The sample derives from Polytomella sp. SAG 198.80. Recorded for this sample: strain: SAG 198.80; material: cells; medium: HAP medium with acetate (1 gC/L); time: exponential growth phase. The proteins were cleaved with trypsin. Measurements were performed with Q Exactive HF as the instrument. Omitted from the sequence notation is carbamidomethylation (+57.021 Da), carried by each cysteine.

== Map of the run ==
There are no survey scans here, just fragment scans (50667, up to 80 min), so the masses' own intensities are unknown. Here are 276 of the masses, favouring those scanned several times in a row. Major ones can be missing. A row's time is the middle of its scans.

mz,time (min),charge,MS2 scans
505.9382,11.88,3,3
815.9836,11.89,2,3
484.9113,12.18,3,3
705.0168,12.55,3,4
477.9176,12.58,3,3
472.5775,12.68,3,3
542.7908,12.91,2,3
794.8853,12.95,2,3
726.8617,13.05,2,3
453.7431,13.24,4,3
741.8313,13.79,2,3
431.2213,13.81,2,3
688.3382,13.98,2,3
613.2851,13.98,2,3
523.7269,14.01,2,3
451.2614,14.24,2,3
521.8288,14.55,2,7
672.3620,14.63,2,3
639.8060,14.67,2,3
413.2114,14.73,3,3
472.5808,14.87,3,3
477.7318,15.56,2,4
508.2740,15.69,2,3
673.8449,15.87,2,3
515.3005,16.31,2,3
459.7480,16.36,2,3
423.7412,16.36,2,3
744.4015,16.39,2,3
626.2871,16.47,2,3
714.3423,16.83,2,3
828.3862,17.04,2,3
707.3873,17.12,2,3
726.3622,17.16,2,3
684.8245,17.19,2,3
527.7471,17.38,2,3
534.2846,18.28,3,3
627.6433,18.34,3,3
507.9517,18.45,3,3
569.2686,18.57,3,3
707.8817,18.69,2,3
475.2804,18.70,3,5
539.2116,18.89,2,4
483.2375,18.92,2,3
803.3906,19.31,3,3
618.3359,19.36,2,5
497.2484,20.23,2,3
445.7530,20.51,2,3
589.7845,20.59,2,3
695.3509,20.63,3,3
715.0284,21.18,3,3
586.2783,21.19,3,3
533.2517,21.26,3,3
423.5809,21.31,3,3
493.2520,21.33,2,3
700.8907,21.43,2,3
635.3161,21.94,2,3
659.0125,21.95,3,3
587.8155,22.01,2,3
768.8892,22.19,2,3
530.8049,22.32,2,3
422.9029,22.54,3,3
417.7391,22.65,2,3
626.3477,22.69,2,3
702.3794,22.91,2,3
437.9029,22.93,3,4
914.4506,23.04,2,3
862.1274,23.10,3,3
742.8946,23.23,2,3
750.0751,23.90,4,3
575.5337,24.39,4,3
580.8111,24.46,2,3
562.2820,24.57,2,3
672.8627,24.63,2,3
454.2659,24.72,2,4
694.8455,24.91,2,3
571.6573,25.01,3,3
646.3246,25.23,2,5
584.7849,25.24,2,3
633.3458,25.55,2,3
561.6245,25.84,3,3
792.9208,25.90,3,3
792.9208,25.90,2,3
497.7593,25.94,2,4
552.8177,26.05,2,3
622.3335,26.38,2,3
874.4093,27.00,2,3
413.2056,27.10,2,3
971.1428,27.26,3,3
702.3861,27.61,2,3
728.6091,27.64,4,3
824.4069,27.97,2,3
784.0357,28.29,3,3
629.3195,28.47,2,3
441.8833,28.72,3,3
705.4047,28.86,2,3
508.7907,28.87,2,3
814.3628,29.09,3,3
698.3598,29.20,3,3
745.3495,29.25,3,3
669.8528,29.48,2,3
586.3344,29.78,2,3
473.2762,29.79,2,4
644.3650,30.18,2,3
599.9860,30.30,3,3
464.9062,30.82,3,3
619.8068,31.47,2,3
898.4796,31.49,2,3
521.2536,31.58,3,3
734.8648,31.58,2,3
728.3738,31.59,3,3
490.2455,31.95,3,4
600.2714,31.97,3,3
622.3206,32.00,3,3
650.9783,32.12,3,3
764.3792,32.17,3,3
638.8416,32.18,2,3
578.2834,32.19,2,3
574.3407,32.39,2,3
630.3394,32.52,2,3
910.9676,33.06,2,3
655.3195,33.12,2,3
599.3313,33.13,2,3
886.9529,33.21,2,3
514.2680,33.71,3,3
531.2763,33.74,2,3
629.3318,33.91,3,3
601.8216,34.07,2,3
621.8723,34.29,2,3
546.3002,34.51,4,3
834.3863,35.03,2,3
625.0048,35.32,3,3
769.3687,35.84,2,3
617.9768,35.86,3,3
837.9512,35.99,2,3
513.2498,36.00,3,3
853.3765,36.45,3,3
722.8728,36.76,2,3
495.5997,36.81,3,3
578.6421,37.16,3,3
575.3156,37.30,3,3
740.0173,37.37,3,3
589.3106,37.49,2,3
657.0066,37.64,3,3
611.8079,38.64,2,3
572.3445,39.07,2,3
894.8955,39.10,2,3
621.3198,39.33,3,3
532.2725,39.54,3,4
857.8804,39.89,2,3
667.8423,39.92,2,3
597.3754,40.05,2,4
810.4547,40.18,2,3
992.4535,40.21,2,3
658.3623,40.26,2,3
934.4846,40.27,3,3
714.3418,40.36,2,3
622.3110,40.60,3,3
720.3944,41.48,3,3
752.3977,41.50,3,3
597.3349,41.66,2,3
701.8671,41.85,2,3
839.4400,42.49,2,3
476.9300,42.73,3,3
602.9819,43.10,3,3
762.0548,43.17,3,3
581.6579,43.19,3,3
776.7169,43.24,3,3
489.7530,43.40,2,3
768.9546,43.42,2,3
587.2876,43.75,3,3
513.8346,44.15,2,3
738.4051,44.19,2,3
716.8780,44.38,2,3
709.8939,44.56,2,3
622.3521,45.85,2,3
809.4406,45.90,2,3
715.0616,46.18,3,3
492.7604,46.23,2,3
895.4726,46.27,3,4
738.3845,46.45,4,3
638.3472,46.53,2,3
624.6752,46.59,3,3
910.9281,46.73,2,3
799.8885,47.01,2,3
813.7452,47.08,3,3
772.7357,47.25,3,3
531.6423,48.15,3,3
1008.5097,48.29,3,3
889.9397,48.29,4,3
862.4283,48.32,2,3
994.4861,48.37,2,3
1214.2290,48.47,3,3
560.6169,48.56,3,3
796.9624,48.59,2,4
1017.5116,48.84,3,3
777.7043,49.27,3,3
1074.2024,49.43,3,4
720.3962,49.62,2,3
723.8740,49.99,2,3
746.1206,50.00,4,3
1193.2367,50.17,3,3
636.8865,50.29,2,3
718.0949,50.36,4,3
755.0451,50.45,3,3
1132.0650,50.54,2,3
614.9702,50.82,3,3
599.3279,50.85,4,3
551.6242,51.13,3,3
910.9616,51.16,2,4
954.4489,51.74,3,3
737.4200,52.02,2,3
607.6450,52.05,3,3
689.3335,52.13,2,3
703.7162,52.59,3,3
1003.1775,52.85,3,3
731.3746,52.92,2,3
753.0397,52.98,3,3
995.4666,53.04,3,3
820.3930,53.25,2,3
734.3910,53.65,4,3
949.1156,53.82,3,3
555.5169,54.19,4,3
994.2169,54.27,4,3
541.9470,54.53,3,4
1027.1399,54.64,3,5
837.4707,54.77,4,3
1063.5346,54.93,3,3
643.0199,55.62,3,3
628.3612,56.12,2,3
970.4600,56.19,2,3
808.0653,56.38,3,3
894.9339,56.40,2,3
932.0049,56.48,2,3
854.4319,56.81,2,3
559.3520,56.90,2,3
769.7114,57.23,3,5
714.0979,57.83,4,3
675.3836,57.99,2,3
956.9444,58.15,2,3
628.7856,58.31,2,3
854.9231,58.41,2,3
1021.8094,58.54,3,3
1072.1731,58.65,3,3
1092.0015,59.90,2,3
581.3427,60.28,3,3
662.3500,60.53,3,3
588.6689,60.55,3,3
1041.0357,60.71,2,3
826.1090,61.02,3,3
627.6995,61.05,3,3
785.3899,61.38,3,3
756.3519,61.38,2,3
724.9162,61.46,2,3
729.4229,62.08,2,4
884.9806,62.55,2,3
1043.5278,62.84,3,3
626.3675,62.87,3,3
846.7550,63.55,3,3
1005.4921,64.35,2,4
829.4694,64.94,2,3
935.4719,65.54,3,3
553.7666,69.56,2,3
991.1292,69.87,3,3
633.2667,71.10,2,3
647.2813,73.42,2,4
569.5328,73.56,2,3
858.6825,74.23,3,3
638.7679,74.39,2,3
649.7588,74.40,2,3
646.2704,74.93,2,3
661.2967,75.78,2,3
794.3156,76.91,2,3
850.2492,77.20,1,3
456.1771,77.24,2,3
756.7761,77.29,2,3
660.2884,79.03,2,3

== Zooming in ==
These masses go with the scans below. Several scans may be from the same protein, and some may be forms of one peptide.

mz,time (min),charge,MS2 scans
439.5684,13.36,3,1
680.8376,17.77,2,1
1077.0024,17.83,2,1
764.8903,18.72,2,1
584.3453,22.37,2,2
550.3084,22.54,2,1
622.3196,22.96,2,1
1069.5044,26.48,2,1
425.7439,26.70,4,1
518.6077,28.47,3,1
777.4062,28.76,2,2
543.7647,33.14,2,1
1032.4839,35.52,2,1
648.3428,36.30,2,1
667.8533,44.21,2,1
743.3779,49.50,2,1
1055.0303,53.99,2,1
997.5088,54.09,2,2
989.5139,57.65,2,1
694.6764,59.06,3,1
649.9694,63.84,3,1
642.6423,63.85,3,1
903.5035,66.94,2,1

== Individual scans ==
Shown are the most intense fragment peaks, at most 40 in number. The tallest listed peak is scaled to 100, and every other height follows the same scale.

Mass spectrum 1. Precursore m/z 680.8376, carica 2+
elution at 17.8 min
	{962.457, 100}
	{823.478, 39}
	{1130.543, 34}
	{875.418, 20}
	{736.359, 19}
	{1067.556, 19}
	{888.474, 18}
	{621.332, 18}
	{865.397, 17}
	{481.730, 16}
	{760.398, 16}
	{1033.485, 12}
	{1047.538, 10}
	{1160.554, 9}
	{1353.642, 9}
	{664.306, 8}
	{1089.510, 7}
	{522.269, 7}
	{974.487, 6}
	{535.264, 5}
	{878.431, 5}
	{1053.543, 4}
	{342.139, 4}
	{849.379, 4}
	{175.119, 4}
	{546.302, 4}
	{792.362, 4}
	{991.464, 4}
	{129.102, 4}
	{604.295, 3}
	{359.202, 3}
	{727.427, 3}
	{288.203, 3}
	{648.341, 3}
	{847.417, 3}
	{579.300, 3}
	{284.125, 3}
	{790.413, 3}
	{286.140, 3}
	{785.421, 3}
Ions assigned: 875.418: y8 | 760.398: y7 | 1160.554: y11 | 1089.510: y10 | 974.487: y9 | 175.119: y1 | 604.295: y5 | 288.203: y2
Suggested sequence: ISADVDGVNSDIR
How sure: 0.99
Probable second peptide in the scan: IDPAPEDVYPSR, charge 2, m/z 679.83; its peaks: 359.202: y3 | 522.269: y4 | 621.332: y5 | 736.359: y6 | 962.457: y8 | 1130.543: y10

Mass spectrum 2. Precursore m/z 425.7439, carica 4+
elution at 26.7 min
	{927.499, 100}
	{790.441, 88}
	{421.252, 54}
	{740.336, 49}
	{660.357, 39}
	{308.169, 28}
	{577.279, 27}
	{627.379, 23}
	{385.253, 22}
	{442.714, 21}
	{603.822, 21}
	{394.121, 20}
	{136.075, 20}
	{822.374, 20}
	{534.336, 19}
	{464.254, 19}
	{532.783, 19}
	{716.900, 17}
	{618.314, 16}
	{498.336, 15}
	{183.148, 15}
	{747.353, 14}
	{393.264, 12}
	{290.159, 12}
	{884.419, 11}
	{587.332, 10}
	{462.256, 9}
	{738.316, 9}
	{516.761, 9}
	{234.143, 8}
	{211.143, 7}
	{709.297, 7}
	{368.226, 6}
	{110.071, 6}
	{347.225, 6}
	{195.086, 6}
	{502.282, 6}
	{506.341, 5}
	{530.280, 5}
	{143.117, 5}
Ions assigned: 927.499: y7 | 790.441: y6 | 660.357: y11 2+ | 627.379: y5 | 385.253: y3 | 603.822: y10 2+ | 136.075: imm. Y | 464.254: y7 2+ | 532.783: y8 2+ | 716.900: y12 2+ | 498.336: y4 | 183.148: int. PI-CO | 211.143: int. PI | 368.226: y3-NH3 | 110.071: imm. H | 143.117: a2
Suggested sequence: VAPIIAAHHYELPLR
How sure: 0.99
Probable second peptide in the scan: HGLIIYDDLSK, charge 3, m/z 425.23; its peaks: 195.086: b2 | 234.143: y2 | 308.169: b3 | 347.225: y3 | 421.252: b4 | 462.256: y4 | 534.336: b5 | 577.279: y5

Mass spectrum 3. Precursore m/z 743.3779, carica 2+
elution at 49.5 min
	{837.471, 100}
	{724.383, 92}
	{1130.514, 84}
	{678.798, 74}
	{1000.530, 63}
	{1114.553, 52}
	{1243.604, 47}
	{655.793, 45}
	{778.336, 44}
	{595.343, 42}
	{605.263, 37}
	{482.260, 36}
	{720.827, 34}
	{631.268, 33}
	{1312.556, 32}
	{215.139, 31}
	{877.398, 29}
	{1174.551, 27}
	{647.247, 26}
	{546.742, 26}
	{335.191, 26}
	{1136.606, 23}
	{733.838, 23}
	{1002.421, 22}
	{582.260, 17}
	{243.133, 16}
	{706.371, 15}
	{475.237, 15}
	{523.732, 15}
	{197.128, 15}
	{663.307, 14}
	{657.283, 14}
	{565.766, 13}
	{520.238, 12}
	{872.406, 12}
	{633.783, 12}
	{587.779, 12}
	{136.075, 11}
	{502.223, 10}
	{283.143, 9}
Ions assigned: 837.471: y7 | 724.383: y6 | 1000.530: y8 | 595.343: y5 | 482.260: y4 | 631.268: b5-H2O | 215.139: a2 | 335.191: y3 | 243.133: b2 | 706.371: y6-H2O | 520.238: int. LENY | 136.075: imm. Y
Suggested sequence: ELENYIELFSTK
How sure: 0.99

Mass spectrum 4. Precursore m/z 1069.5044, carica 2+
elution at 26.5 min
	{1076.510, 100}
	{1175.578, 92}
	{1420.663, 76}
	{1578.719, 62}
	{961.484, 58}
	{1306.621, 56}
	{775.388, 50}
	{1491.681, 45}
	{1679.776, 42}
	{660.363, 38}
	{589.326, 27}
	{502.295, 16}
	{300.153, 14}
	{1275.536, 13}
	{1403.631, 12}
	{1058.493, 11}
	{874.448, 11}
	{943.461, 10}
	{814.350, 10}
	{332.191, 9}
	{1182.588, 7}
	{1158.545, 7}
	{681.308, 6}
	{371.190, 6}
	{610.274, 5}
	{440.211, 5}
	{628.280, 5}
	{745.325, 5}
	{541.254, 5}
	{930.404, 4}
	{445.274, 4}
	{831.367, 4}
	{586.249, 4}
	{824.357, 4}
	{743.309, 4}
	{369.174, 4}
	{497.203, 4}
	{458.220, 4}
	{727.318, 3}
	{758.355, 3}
Ions assigned: 1076.510: y11 | 1175.578: y12 | 1420.663: y14 | 1578.719: y16 | 961.484: y10 | 1306.621: y13 | 775.388: y8 | 1679.776: y17 | 660.363: y7 | 589.326: y6 | 502.295: y5 | 300.153: b3 | 1403.631: y14-NH3 | 1058.493: y11-H2O | 874.448: y9 | 814.350: b9-NH3 | 332.191: y3 | 1158.545: y12-NH3 | 371.190: b4 | 440.211: b5-H2O | 541.254: b6-H2O | 445.274: y4 | 458.220: b5 | 758.355: y8-NH3
Suggested sequence: LADASTSANMVDSVDASGLNAK as its M+1 isotope
How sure: 0.99

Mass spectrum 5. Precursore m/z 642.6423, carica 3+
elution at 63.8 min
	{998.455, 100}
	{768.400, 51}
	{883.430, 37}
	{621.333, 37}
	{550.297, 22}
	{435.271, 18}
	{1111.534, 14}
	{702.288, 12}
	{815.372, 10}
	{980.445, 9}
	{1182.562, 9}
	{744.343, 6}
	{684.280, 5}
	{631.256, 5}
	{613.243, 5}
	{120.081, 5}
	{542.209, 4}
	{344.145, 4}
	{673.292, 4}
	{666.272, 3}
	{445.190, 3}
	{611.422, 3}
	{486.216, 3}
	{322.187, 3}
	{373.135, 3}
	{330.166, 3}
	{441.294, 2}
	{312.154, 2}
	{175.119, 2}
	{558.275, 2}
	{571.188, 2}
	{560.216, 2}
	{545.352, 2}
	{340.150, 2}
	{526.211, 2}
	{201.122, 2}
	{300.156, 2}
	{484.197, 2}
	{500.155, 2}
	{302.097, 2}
Ions assigned: 998.455: y8 | 768.400: y6 | 883.430: y7 | 621.333: y5 | 550.297: y4 | 435.271: y3 | 1111.534: y9 | 815.372: b8 | 980.445: y8-H2O | 1182.562: y10 | 744.343: b7 | 120.081: imm. F | 344.145: int. LDD | 445.190: int. SELD | 322.187: y2 | 373.135: int. DDAA | 330.166: b3 | 312.154: b3-H2O | 175.119: y1 | 558.275: b5 | 201.122: b2 | 300.156: int. AID | 302.097: int. DDA
Suggested sequence: ISELDDAAIDDFADLFR
How sure: 0.99

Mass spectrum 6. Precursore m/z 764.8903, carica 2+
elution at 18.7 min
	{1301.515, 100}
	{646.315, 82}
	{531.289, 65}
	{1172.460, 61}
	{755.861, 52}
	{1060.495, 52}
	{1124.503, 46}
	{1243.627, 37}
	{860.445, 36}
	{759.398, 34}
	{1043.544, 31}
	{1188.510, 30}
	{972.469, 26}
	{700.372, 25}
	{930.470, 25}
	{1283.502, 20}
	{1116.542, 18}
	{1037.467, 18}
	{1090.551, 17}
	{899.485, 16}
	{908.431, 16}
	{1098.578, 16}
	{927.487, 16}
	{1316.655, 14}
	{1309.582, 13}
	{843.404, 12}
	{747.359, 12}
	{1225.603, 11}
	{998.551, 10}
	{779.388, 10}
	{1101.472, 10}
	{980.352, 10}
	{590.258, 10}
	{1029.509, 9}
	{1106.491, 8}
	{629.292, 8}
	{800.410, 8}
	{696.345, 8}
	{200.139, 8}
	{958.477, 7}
Ions assigned: 1243.627: y11 | 1043.544: y9 | 700.372: y12 2+ | 930.470: y8 | 1090.551: b10 | 927.487: b9 | 1225.603: y11-H2O
Suggested sequence: ERAELGASIYYTR
How sure: 0.99

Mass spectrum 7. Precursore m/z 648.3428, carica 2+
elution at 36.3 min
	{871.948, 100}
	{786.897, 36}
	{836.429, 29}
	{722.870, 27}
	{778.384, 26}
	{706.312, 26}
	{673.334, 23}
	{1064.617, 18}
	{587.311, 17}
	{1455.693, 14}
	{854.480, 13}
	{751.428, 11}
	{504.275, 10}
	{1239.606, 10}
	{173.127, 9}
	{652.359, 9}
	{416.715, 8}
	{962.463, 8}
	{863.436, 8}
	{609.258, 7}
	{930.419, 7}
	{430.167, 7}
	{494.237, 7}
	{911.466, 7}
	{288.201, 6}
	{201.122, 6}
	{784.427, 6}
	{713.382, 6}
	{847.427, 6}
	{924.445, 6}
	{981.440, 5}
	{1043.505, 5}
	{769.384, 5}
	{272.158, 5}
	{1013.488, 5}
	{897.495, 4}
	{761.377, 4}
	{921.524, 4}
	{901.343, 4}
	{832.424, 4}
Ions assigned: 778.384: b7
Suggested sequence: GISFLEMELTR
How sure: 0.40
Next best: GGMFSRTVTALR - 0.10
The fragments do not clearly separate these candidates.

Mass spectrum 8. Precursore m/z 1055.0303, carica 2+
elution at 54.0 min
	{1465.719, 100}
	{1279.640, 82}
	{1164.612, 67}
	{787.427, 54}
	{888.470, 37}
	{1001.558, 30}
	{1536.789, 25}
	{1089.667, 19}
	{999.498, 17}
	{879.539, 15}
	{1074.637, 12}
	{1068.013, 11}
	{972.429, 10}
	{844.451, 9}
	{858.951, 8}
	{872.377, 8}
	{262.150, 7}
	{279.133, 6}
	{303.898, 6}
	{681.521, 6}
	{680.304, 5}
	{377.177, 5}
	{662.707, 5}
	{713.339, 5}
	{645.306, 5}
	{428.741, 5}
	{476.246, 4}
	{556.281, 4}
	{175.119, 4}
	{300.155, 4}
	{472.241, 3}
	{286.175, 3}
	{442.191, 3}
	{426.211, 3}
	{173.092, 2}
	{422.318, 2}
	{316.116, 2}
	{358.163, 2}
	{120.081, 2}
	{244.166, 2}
Ions assigned: 1465.719: y12 | 1279.640: y11 | 1164.612: y10 | 787.427: y7 | 888.470: y8 | 1001.558: y9 | 1536.789: y13 | 377.177: y3 | 476.246: y4 | 175.119: y1 | 300.155: int. LAD | 472.241: b5 | 286.175: b3 | 173.092: b2
Suggested sequence: TALADTAWDYLTPTLVSDR
How sure: 0.99

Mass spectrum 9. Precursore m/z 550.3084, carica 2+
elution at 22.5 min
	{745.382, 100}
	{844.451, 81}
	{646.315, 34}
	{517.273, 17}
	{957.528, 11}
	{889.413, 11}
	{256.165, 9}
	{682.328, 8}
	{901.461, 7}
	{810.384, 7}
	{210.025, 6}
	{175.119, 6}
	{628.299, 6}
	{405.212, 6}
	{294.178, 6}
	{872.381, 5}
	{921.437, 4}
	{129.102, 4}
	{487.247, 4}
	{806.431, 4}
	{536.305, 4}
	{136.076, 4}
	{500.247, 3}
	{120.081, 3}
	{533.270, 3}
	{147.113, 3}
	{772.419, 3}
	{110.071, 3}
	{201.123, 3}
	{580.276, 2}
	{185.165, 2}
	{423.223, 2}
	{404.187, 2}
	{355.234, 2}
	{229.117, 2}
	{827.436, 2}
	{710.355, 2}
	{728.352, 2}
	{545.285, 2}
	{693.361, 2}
Ions assigned: 745.382: y7 | 844.451: y8 | 646.315: y6 | 256.165: b3 | 175.119: y1 | 628.299: y6-H2O | 355.234: b4 | 728.352: y7-NH3
Suggested sequence: LAAVVIADDGR
How sure: 0.90

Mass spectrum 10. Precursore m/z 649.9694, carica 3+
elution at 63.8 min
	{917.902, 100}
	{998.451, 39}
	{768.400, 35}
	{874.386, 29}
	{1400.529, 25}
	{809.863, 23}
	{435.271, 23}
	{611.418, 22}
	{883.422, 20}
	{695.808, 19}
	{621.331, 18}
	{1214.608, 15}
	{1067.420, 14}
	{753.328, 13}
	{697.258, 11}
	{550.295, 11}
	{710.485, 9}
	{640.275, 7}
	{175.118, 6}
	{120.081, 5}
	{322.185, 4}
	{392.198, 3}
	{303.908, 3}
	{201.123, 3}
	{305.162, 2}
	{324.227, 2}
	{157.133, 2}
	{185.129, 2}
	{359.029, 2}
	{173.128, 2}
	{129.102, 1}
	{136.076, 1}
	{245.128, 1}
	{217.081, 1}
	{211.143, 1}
Against scan 5, this peptide measures about 21.98 Da heavier. Shared peaks include scan 5's y1, y2, y3, y4, y5, y6, y7 and y8.
Ions assigned: 917.902: y16 2+ | 998.451: y8 | 768.400: y6 | 874.386: y15 2+ | 809.863: y14 2+ | 435.271: y3 | 883.422: y7 | 695.808: y12 2+ | 621.331: y5 | 753.328: y13 2+ | 550.295: y4 | 175.118: y1 | 120.081: imm. F | 322.185: y2 | 201.123: b2 | 305.162: y2-NH3 | 157.133: int. AI-CO | 185.129: int. AI | 173.128: a2 | 217.081: int. SE
Suggested sequence: ISELDDAAIDDFADLFR and a sodium ion in place of a proton (+21.982 Da), position not fixed by the fragments
How sure: 0.90

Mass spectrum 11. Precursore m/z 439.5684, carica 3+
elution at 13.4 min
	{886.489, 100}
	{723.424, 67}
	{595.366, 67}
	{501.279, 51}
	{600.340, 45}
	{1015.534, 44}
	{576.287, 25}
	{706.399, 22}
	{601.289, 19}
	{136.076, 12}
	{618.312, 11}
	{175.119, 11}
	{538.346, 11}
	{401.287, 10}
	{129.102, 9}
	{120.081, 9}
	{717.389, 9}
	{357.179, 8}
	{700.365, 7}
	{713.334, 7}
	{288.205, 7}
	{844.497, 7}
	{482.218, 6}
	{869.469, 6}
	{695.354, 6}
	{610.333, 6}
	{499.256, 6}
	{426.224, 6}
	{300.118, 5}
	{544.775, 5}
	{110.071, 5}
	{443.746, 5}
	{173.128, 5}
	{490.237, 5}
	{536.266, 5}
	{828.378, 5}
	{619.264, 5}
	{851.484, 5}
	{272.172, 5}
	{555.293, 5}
Ions assigned: 886.489: y7 | 723.424: y6 | 595.366: y5 | 1015.534: y8 | 706.399: y6-NH3 | 136.076: imm. Y | 175.119: y1 | 538.346: y4 | 401.287: y3 | 288.205: y2 | 869.469: y7-NH3 | 110.071: imm. H | 443.746: y7 2+ | 173.128: a2
Suggested sequence: LSTEYQGHIIR
How sure: 0.99

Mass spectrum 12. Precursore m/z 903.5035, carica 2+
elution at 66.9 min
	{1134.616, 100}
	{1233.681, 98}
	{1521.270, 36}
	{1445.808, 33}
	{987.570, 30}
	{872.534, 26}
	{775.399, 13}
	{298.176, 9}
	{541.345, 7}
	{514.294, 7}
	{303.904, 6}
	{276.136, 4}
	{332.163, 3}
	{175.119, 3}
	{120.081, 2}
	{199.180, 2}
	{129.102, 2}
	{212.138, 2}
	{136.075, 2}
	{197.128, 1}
Ions assigned: 987.570: y9 | 872.534: y8 | 298.176: b3 | 541.345: y5 | 276.136: int. M(+15.99)K | 332.163: int. AIM(+15.99) | 175.119: y1 | 120.081: imm. F | 197.128: int. PV
Suggested sequence: (+42.01)-AAIM(+15.99)KVFDLAFGPVIR
How sure: 0.90

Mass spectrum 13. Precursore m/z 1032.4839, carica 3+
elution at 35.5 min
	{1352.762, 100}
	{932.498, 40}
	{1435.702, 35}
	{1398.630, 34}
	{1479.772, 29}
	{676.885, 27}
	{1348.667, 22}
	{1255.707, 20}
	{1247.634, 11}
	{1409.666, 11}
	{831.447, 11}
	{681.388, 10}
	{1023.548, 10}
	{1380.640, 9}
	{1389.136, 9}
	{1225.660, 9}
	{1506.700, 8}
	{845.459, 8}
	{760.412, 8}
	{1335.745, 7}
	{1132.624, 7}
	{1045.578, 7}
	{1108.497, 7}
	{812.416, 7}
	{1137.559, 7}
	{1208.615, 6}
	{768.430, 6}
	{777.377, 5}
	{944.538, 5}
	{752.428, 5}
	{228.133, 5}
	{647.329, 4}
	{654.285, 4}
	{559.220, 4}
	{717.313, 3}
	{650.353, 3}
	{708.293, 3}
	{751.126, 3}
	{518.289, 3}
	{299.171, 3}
Ions assigned: 932.498: y8 | 1435.702: y13 | 1348.667: y12 | 1247.634: y11 | 831.447: y7 | 1389.136: y28-H2O 2+ | 760.412: y6 | 1132.624: y10 | 1045.578: y9 | 228.133: b2 | 647.329: y5 | 518.289: y4 | 299.171: b3
Suggested sequence: VQAPSSSSHPSSSSSSSASTDSLTALEETLR as its M+2 isotope
How sure: 0.90

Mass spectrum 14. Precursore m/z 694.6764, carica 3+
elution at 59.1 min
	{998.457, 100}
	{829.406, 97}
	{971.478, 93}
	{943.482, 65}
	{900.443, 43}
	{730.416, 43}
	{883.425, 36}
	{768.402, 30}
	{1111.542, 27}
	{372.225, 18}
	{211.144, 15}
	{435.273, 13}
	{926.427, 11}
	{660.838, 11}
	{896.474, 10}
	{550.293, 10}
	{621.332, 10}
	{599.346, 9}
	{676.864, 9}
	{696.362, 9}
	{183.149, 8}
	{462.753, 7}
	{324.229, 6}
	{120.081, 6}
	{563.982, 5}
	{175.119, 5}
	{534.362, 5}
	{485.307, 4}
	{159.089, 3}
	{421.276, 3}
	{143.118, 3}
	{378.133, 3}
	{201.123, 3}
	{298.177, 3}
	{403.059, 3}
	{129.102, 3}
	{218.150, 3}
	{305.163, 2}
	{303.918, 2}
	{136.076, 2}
Compared with scan 5, the neutral mass is about 156.10 Da heavier. Shared peaks include that scan's y1, y3, y4, y5, y6, y7, y8 and y9. Shifted by that mass: scan 5's b7 to 900.443 (b8 here), b8 to 971.478 (b9 here).
Ions assigned: 998.457: y8 | 829.406: b7 | 971.478: b9 | 943.482: a9 | 900.443: b8 | 883.425: y7 | 768.402: y6 | 1111.542: y9 | 435.273: y3 | 550.293: y4 | 621.332: y5 | 599.346: b5 | 696.362: b6-H2O | 120.081: imm. F | 175.119: y1 | 201.123: int. IS | 305.163: y2-NH3
Suggested sequence: RISELDDAAIDDFADLFR
How sure: 0.99

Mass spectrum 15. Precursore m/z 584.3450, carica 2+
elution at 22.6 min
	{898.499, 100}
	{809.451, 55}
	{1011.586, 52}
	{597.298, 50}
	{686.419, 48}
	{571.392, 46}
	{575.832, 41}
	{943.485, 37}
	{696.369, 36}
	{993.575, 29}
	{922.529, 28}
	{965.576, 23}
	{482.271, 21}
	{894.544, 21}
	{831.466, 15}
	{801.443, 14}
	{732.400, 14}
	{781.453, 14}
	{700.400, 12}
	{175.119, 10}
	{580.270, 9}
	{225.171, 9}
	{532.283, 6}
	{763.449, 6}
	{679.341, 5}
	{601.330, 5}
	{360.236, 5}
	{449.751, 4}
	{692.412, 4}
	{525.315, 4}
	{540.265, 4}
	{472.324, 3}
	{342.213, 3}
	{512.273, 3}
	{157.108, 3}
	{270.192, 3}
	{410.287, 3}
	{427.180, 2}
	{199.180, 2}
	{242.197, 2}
Ions assigned: 898.499: y8 | 809.451: b7 | 1011.586: y9 | 597.298: b5 | 686.419: y6 | 571.392: y5 | 575.832: parent-NH3 2+ | 696.369: b6 | 993.575: b9 | 922.529: b8 | 965.576: a9 | 482.271: b4 | 894.544: a8 | 801.443: y7 | 781.453: a7 | 175.119: y1 | 580.270: b5-NH3 | 679.341: b6-NH3 | 449.751: y8 2+ | 540.265: int. PDDVL | 472.324: y4 | 342.213: y3-NH3 | 157.108: y1-H2O | 270.192: b2 | 427.180: int. PDDV | 242.197: a2
Suggested sequence: RLPDDVLIAR
How sure: 0.99

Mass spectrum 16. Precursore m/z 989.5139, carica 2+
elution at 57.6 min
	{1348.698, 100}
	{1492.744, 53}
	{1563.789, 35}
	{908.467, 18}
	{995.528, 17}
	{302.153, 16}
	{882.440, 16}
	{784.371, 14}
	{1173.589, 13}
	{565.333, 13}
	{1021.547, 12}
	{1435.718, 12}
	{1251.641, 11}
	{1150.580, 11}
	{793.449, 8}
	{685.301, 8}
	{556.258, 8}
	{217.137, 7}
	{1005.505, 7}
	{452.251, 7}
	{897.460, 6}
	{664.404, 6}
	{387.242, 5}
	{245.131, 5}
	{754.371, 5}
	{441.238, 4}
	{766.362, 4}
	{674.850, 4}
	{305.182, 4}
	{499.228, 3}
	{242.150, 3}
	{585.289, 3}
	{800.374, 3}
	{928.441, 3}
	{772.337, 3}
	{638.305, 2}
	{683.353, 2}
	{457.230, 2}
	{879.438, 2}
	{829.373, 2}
Ions assigned: 1348.698: y12 | 1492.744: y14 | 1563.789: y15 | 908.467: y8 | 302.153: b3 | 565.333: y5 | 1021.547: y9 | 1435.718: y13 | 1251.641: y11 | 1150.580: y10 | 793.449: y7 | 685.301: int. PTELDE | 556.258: int. PTELD | 217.137: a2 | 452.251: y4 | 664.404: y6 | 245.131: b2 | 674.850: y12 2+ | 305.182: y3 | 242.150: int. GLA | 457.230: int. LDEV
Suggested sequence: MIGLAGSPTELDEVLFSAK
How sure: 0.99
Probable second peptide in the scan: IGHFVEAQILEALDVDYVDESEVLTPADEIHHINK, charge 4, m/z 990.50; its peaks: 683.353: b6 | 882.440: b8 | 995.528: b9 | 1005.505: y8

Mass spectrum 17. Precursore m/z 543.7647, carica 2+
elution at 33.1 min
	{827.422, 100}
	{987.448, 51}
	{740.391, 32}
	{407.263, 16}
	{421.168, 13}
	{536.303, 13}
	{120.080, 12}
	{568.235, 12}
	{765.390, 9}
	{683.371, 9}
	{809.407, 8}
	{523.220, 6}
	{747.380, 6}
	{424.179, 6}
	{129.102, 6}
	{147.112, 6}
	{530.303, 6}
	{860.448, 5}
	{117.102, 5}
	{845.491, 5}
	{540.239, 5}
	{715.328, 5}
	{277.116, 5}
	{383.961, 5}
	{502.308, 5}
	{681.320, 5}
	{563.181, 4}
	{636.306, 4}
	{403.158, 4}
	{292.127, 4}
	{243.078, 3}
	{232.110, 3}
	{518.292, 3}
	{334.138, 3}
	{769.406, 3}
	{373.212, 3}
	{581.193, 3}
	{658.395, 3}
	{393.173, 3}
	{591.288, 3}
Ions assigned: 827.422: y7 | 987.448: y8 | 740.391: y6 | 407.263: y3 | 421.168: int. SGFE | 536.303: y4 | 120.080: imm. F | 683.371: y5 | 809.407: y7-H2O | 129.102: y1-H2O | 147.112: y1 | 277.116: int. FE | 292.127: int. SGF | 232.110: a2 | 518.292: y4-H2O | 334.138: int. GFE
Suggested sequence: VCSGFEFLK
How sure: 0.99

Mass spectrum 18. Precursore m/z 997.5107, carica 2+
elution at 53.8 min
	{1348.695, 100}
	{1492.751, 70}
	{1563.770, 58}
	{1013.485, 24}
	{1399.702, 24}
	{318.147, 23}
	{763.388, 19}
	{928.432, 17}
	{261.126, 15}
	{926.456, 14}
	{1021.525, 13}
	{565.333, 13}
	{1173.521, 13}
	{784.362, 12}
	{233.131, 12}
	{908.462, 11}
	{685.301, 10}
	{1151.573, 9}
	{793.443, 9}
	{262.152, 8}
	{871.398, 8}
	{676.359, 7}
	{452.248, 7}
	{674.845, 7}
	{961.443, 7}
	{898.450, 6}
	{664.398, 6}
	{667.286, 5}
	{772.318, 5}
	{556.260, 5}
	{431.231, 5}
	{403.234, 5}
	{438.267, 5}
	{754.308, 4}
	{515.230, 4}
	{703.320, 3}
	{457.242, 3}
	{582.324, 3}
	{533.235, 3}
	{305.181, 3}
Relative to scan 16, the neutral mass is about 15.99 Da heavier. Shared peaks include that scan's y5, y6, y7, y8, y12, y12 2+, y14 and y15. Shifted by that mass: that scan's b2 to 261.126, b3 to 318.147.
Ions assigned: 1348.695: y12 | 1492.751: y14 | 1563.770: y15 | 318.147: b3 | 261.126: b2 | 565.333: y5 | 233.131: a2 | 908.462: y8 | 685.301: int. PTELDE | 793.443: y7 | 452.248: y4 | 674.845: y12 2+ | 664.398: y6 | 556.260: int. PTELD | 431.231: b4 | 403.234: a4 | 438.267: b5-CH4SO | 582.324: b7-CH4SO | 305.181: y3
Suggested sequence: M(+15.99)IGLAGSPTELDEVLFSAK
How sure: 0.99

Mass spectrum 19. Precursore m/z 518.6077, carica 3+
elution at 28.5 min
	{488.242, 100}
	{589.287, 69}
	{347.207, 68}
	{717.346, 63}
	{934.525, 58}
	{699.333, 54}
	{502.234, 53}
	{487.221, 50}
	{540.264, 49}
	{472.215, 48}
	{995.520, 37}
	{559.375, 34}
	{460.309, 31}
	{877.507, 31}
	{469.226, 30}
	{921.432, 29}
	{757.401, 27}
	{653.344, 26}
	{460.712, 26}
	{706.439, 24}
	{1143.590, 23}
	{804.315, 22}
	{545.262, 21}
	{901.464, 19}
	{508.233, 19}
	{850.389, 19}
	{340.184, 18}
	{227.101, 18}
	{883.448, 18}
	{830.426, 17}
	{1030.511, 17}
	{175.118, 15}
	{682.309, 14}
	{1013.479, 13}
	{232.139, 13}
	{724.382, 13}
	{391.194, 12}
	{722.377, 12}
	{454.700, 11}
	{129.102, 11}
Ions assigned: 488.242: y4 | 589.287: y5 | 717.346: y6 | 699.333: y6-H2O | 540.264: int. PELEA | 469.226: int. PELE | 653.344: b6 | 1143.590: y10 | 901.464: y8 | 340.184: int. PEL | 883.448: y8-H2O | 830.426: y7 | 1030.511: y9 | 175.118: y1 | 1013.479: y9-NH3 | 724.382: b7 | 391.194: y3
Suggested sequence: IAPELEALQTPSER
How sure: 0.99

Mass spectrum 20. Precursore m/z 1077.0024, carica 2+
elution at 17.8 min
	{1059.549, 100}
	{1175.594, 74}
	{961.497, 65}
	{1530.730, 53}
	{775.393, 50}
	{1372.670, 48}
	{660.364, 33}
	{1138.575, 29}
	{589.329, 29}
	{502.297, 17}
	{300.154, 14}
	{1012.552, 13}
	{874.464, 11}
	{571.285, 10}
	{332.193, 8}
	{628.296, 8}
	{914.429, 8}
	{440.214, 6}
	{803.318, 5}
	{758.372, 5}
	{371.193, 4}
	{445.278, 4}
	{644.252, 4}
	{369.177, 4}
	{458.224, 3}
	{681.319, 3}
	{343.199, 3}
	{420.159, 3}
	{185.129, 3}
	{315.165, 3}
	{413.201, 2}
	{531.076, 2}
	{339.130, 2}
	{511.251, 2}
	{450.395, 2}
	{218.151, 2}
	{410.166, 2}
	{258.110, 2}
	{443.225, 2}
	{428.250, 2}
Ions assigned: 1175.594: y12 | 961.497: y10 | 1530.730: y16-CH4SO | 775.393: y8 | 1372.670: y14-CH4SO | 660.364: y7 | 589.329: y6 | 502.297: y5 | 300.154: b3 | 874.464: y9 | 332.193: y3 | 628.296: b7-H2O | 440.214: b5-H2O | 758.372: y8-NH3 | 371.193: b4 | 445.278: y4 | 458.224: b5 | 343.199: a4 | 185.129: b2 | 315.165: y3-NH3 | 218.151: y2 | 258.110: int. ADA | 428.250: y4-NH3
Suggested sequence: LADASTSANM(+15.99)VDSVDASGLNAK
How sure: 0.99

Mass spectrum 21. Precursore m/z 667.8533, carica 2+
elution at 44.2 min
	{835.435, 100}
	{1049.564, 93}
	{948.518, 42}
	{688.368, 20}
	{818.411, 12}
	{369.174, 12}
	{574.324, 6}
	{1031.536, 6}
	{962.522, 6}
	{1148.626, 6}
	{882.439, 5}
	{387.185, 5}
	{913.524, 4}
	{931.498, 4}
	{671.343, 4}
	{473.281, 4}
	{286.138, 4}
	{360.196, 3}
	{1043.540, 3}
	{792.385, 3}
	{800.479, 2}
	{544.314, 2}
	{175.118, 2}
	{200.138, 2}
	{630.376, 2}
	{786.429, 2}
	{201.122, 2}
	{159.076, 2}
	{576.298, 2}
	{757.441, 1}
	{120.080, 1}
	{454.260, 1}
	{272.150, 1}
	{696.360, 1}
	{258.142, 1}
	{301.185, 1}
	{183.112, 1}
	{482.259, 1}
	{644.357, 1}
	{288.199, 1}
Ions assigned: 835.435: y7 | 1049.564: y9 | 948.518: y8 | 688.368: y6 | 818.411: y7-NH3 | 369.174: b4-H2O | 574.324: y5 | 1148.626: y10 | 387.185: b4 | 931.498: y8-NH3 | 671.343: y6-NH3 | 473.281: y4 | 286.138: b3 | 360.196: y3 | 175.118: y1 | 201.122: int. VT | 159.076: a2 | 120.080: imm. F | 258.142: a3 | 183.112: int. VT-H2O | 482.259: b5-H2O
Suggested sequence: DAVTIFNTLANR
How sure: 0.99

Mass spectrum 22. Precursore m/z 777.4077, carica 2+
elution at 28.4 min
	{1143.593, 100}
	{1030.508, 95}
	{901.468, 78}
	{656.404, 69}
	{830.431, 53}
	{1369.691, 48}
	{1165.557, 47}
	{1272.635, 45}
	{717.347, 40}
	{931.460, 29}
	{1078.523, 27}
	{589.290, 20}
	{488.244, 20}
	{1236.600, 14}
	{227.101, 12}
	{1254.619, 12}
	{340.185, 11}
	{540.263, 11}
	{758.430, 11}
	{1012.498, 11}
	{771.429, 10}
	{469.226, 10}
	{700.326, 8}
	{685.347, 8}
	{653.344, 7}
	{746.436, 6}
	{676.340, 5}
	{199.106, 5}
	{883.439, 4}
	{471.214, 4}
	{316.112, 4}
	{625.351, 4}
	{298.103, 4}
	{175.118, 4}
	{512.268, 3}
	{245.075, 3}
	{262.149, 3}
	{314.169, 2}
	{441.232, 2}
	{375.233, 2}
The same neutral mass as scan 19, at another charge and at about the same time. The peaks in common include scan 19's y1, y4, y5, y6, y7, y8, y9 and y10.
Ions assigned: 1143.593: y10 | 1030.508: y9 | 901.468: y8 | 830.431: y7 | 1369.691: y12 | 1272.635: y11 | 717.347: y6 | 589.290: y5 | 488.244: y4 | 227.101: int. PE | 1254.619: y11-H2O | 340.185: int. PEL | 540.263: int. PELEA | 1012.498: y9-H2O | 469.226: int. PELE | 700.326: y6-NH3 | 685.347: y12 2+ | 653.344: b6 | 676.340: y12-H2O 2+ | 199.106: int. TP | 471.214: y4-NH3 | 625.351: a6 | 175.118: y1 | 314.169: int. LEA
Suggested sequence: IAPELEALQTPSER
How sure: 0.99

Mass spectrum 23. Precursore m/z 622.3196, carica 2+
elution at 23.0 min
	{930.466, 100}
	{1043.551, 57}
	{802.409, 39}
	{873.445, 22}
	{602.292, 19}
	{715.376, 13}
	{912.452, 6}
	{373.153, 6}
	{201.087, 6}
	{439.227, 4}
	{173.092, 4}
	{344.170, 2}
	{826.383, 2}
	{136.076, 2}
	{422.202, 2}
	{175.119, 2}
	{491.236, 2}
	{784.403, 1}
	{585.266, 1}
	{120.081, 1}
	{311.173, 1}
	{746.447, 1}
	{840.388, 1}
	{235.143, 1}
Ions assigned: 930.466: y8 | 1043.551: y9 | 802.409: y6 | 873.445: y7 | 602.292: y4 | 715.376: y5 | 912.452: y8-H2O | 201.087: b2 | 439.227: y3 | 173.092: a2 | 136.076: imm. Y | 422.202: y3-NH3 | 175.119: y1 | 784.403: y6-H2O | 585.266: y4-NH3
Suggested sequence: AELGASIYYTR
How sure: 0.99

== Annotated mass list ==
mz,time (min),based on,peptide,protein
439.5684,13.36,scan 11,LSTEYQGHIIR,Uncharacterized protein (A0A7S0YMV7)
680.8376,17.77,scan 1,ISADVDGVNSDIR,Uncharacterized protein (A0A7S0VDN0)
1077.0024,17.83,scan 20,LADASTSANM(+15.99)VDSVDASGLNAK,Uncharacterized protein (A0A7S0YMV7)
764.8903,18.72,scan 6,ERAELGASIYYTR,Cytochrome b-c1 complex subunit 7 (A0A6U0U149)
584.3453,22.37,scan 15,RLPDDVLIAR,Cytochrome b-c1 complex subunit 7 (A0A6U0U149)
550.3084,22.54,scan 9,LAAVVIADDGR,Uncharacterized protein (A0A7S0YMV7)
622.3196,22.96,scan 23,AELGASIYYTR,Cytochrome b-c1 complex subunit 7 (A0A6U0U149)
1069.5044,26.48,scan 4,LADASTSANMVDSVDASGLNAK as its M+1 isotope,Uncharacterized protein (A0A7S0YMV7)
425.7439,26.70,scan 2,VAPIIAAHHYELPLR,Uncharacterized protein (A0A7S0YMV7)
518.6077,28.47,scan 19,IAPELEALQTPSER,Cytochrome b-c1 complex subunit 7 (A0A6U0U149)
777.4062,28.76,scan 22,IAPELEALQTPSER,Cytochrome b-c1 complex subunit 7 (A0A6U0U149)
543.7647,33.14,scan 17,VCSGFEFLK,Uncharacterized protein (A0A7S0YMV7)
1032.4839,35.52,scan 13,VQAPSSSSHPSSSSSSSASTDSLTALEETLR as its M+2 isotope,Uncharacterized protein (A0A7S0VDN0)
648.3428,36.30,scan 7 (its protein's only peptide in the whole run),GISFLEMELTR (only a guess),"Uncharacterized protein (A0A7S0UUH2), if the peptide is right (rests on one peptide)"
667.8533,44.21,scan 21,DAVTIFNTLANR,Uncharacterized protein (A0A7S0YMV7)
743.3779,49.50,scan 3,ELENYIELFSTK,Uncharacterized protein (A0A7S0YMV7)
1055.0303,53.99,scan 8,TALADTAWDYLTPTLVSDR,Uncharacterized protein (A0A7S0VDN0)
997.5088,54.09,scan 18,M(+15.99)IGLAGSPTELDEVLFSAK,Uncharacterized protein (A0A7S0YMV7)
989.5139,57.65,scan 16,MIGLAGSPTELDEVLFSAK,Uncharacterized protein (A0A7S0YMV7)
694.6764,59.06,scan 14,RISELDDAAIDDFADLFR,Uncharacterized protein (A0A7S0YMV7)
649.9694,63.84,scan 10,ISELDDAAIDDFADLFR with a sodium ion in place of a proton (+21.982 Da) (unlocalised),Uncharacterized protein (A0A7S0YMV7)
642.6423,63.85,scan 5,ISELDDAAIDDFADLFR,Uncharacterized protein (A0A7S0YMV7)
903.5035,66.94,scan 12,(+42.01)-AAIM(+15.99)KVFDLAFGPVIR,Cytochrome b-c1 complex subunit 7 (A0A6U0U149)

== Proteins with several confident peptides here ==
- Scans 1, 8 and 13: 3 peptides of Uncharacterized protein (PPAR00522_LOCUS18247, A0A7S0VDN0, Polytomella parva). These scans cover residues 76-125 and 317-329 of its 618 residues.
- Scans 2, 3, 4, 5, 9, 10, 11, 14, 16, 17, 18, 20 and 21: 10 peptides of Uncharacterized protein (PPAR00522_LOCUS17100, A0A7S0YMV7, Polytomella parva). These scans cover residues 97-126, 163-174, 202-212, 265-273, 297-318, 334-345, 356-370 and 470-487 of its 499 residues.
- Scans 6, 12, 15, 19, 22 and 23: 5 peptides of Cytochrome b-c1 complex subunit 7 (PPAR00522_LOCUS2184, A0A6U0U149, Polytomella parva). These scans cover residues 2-17, 52-61, 78-91 and 106-118 of its 122 residues.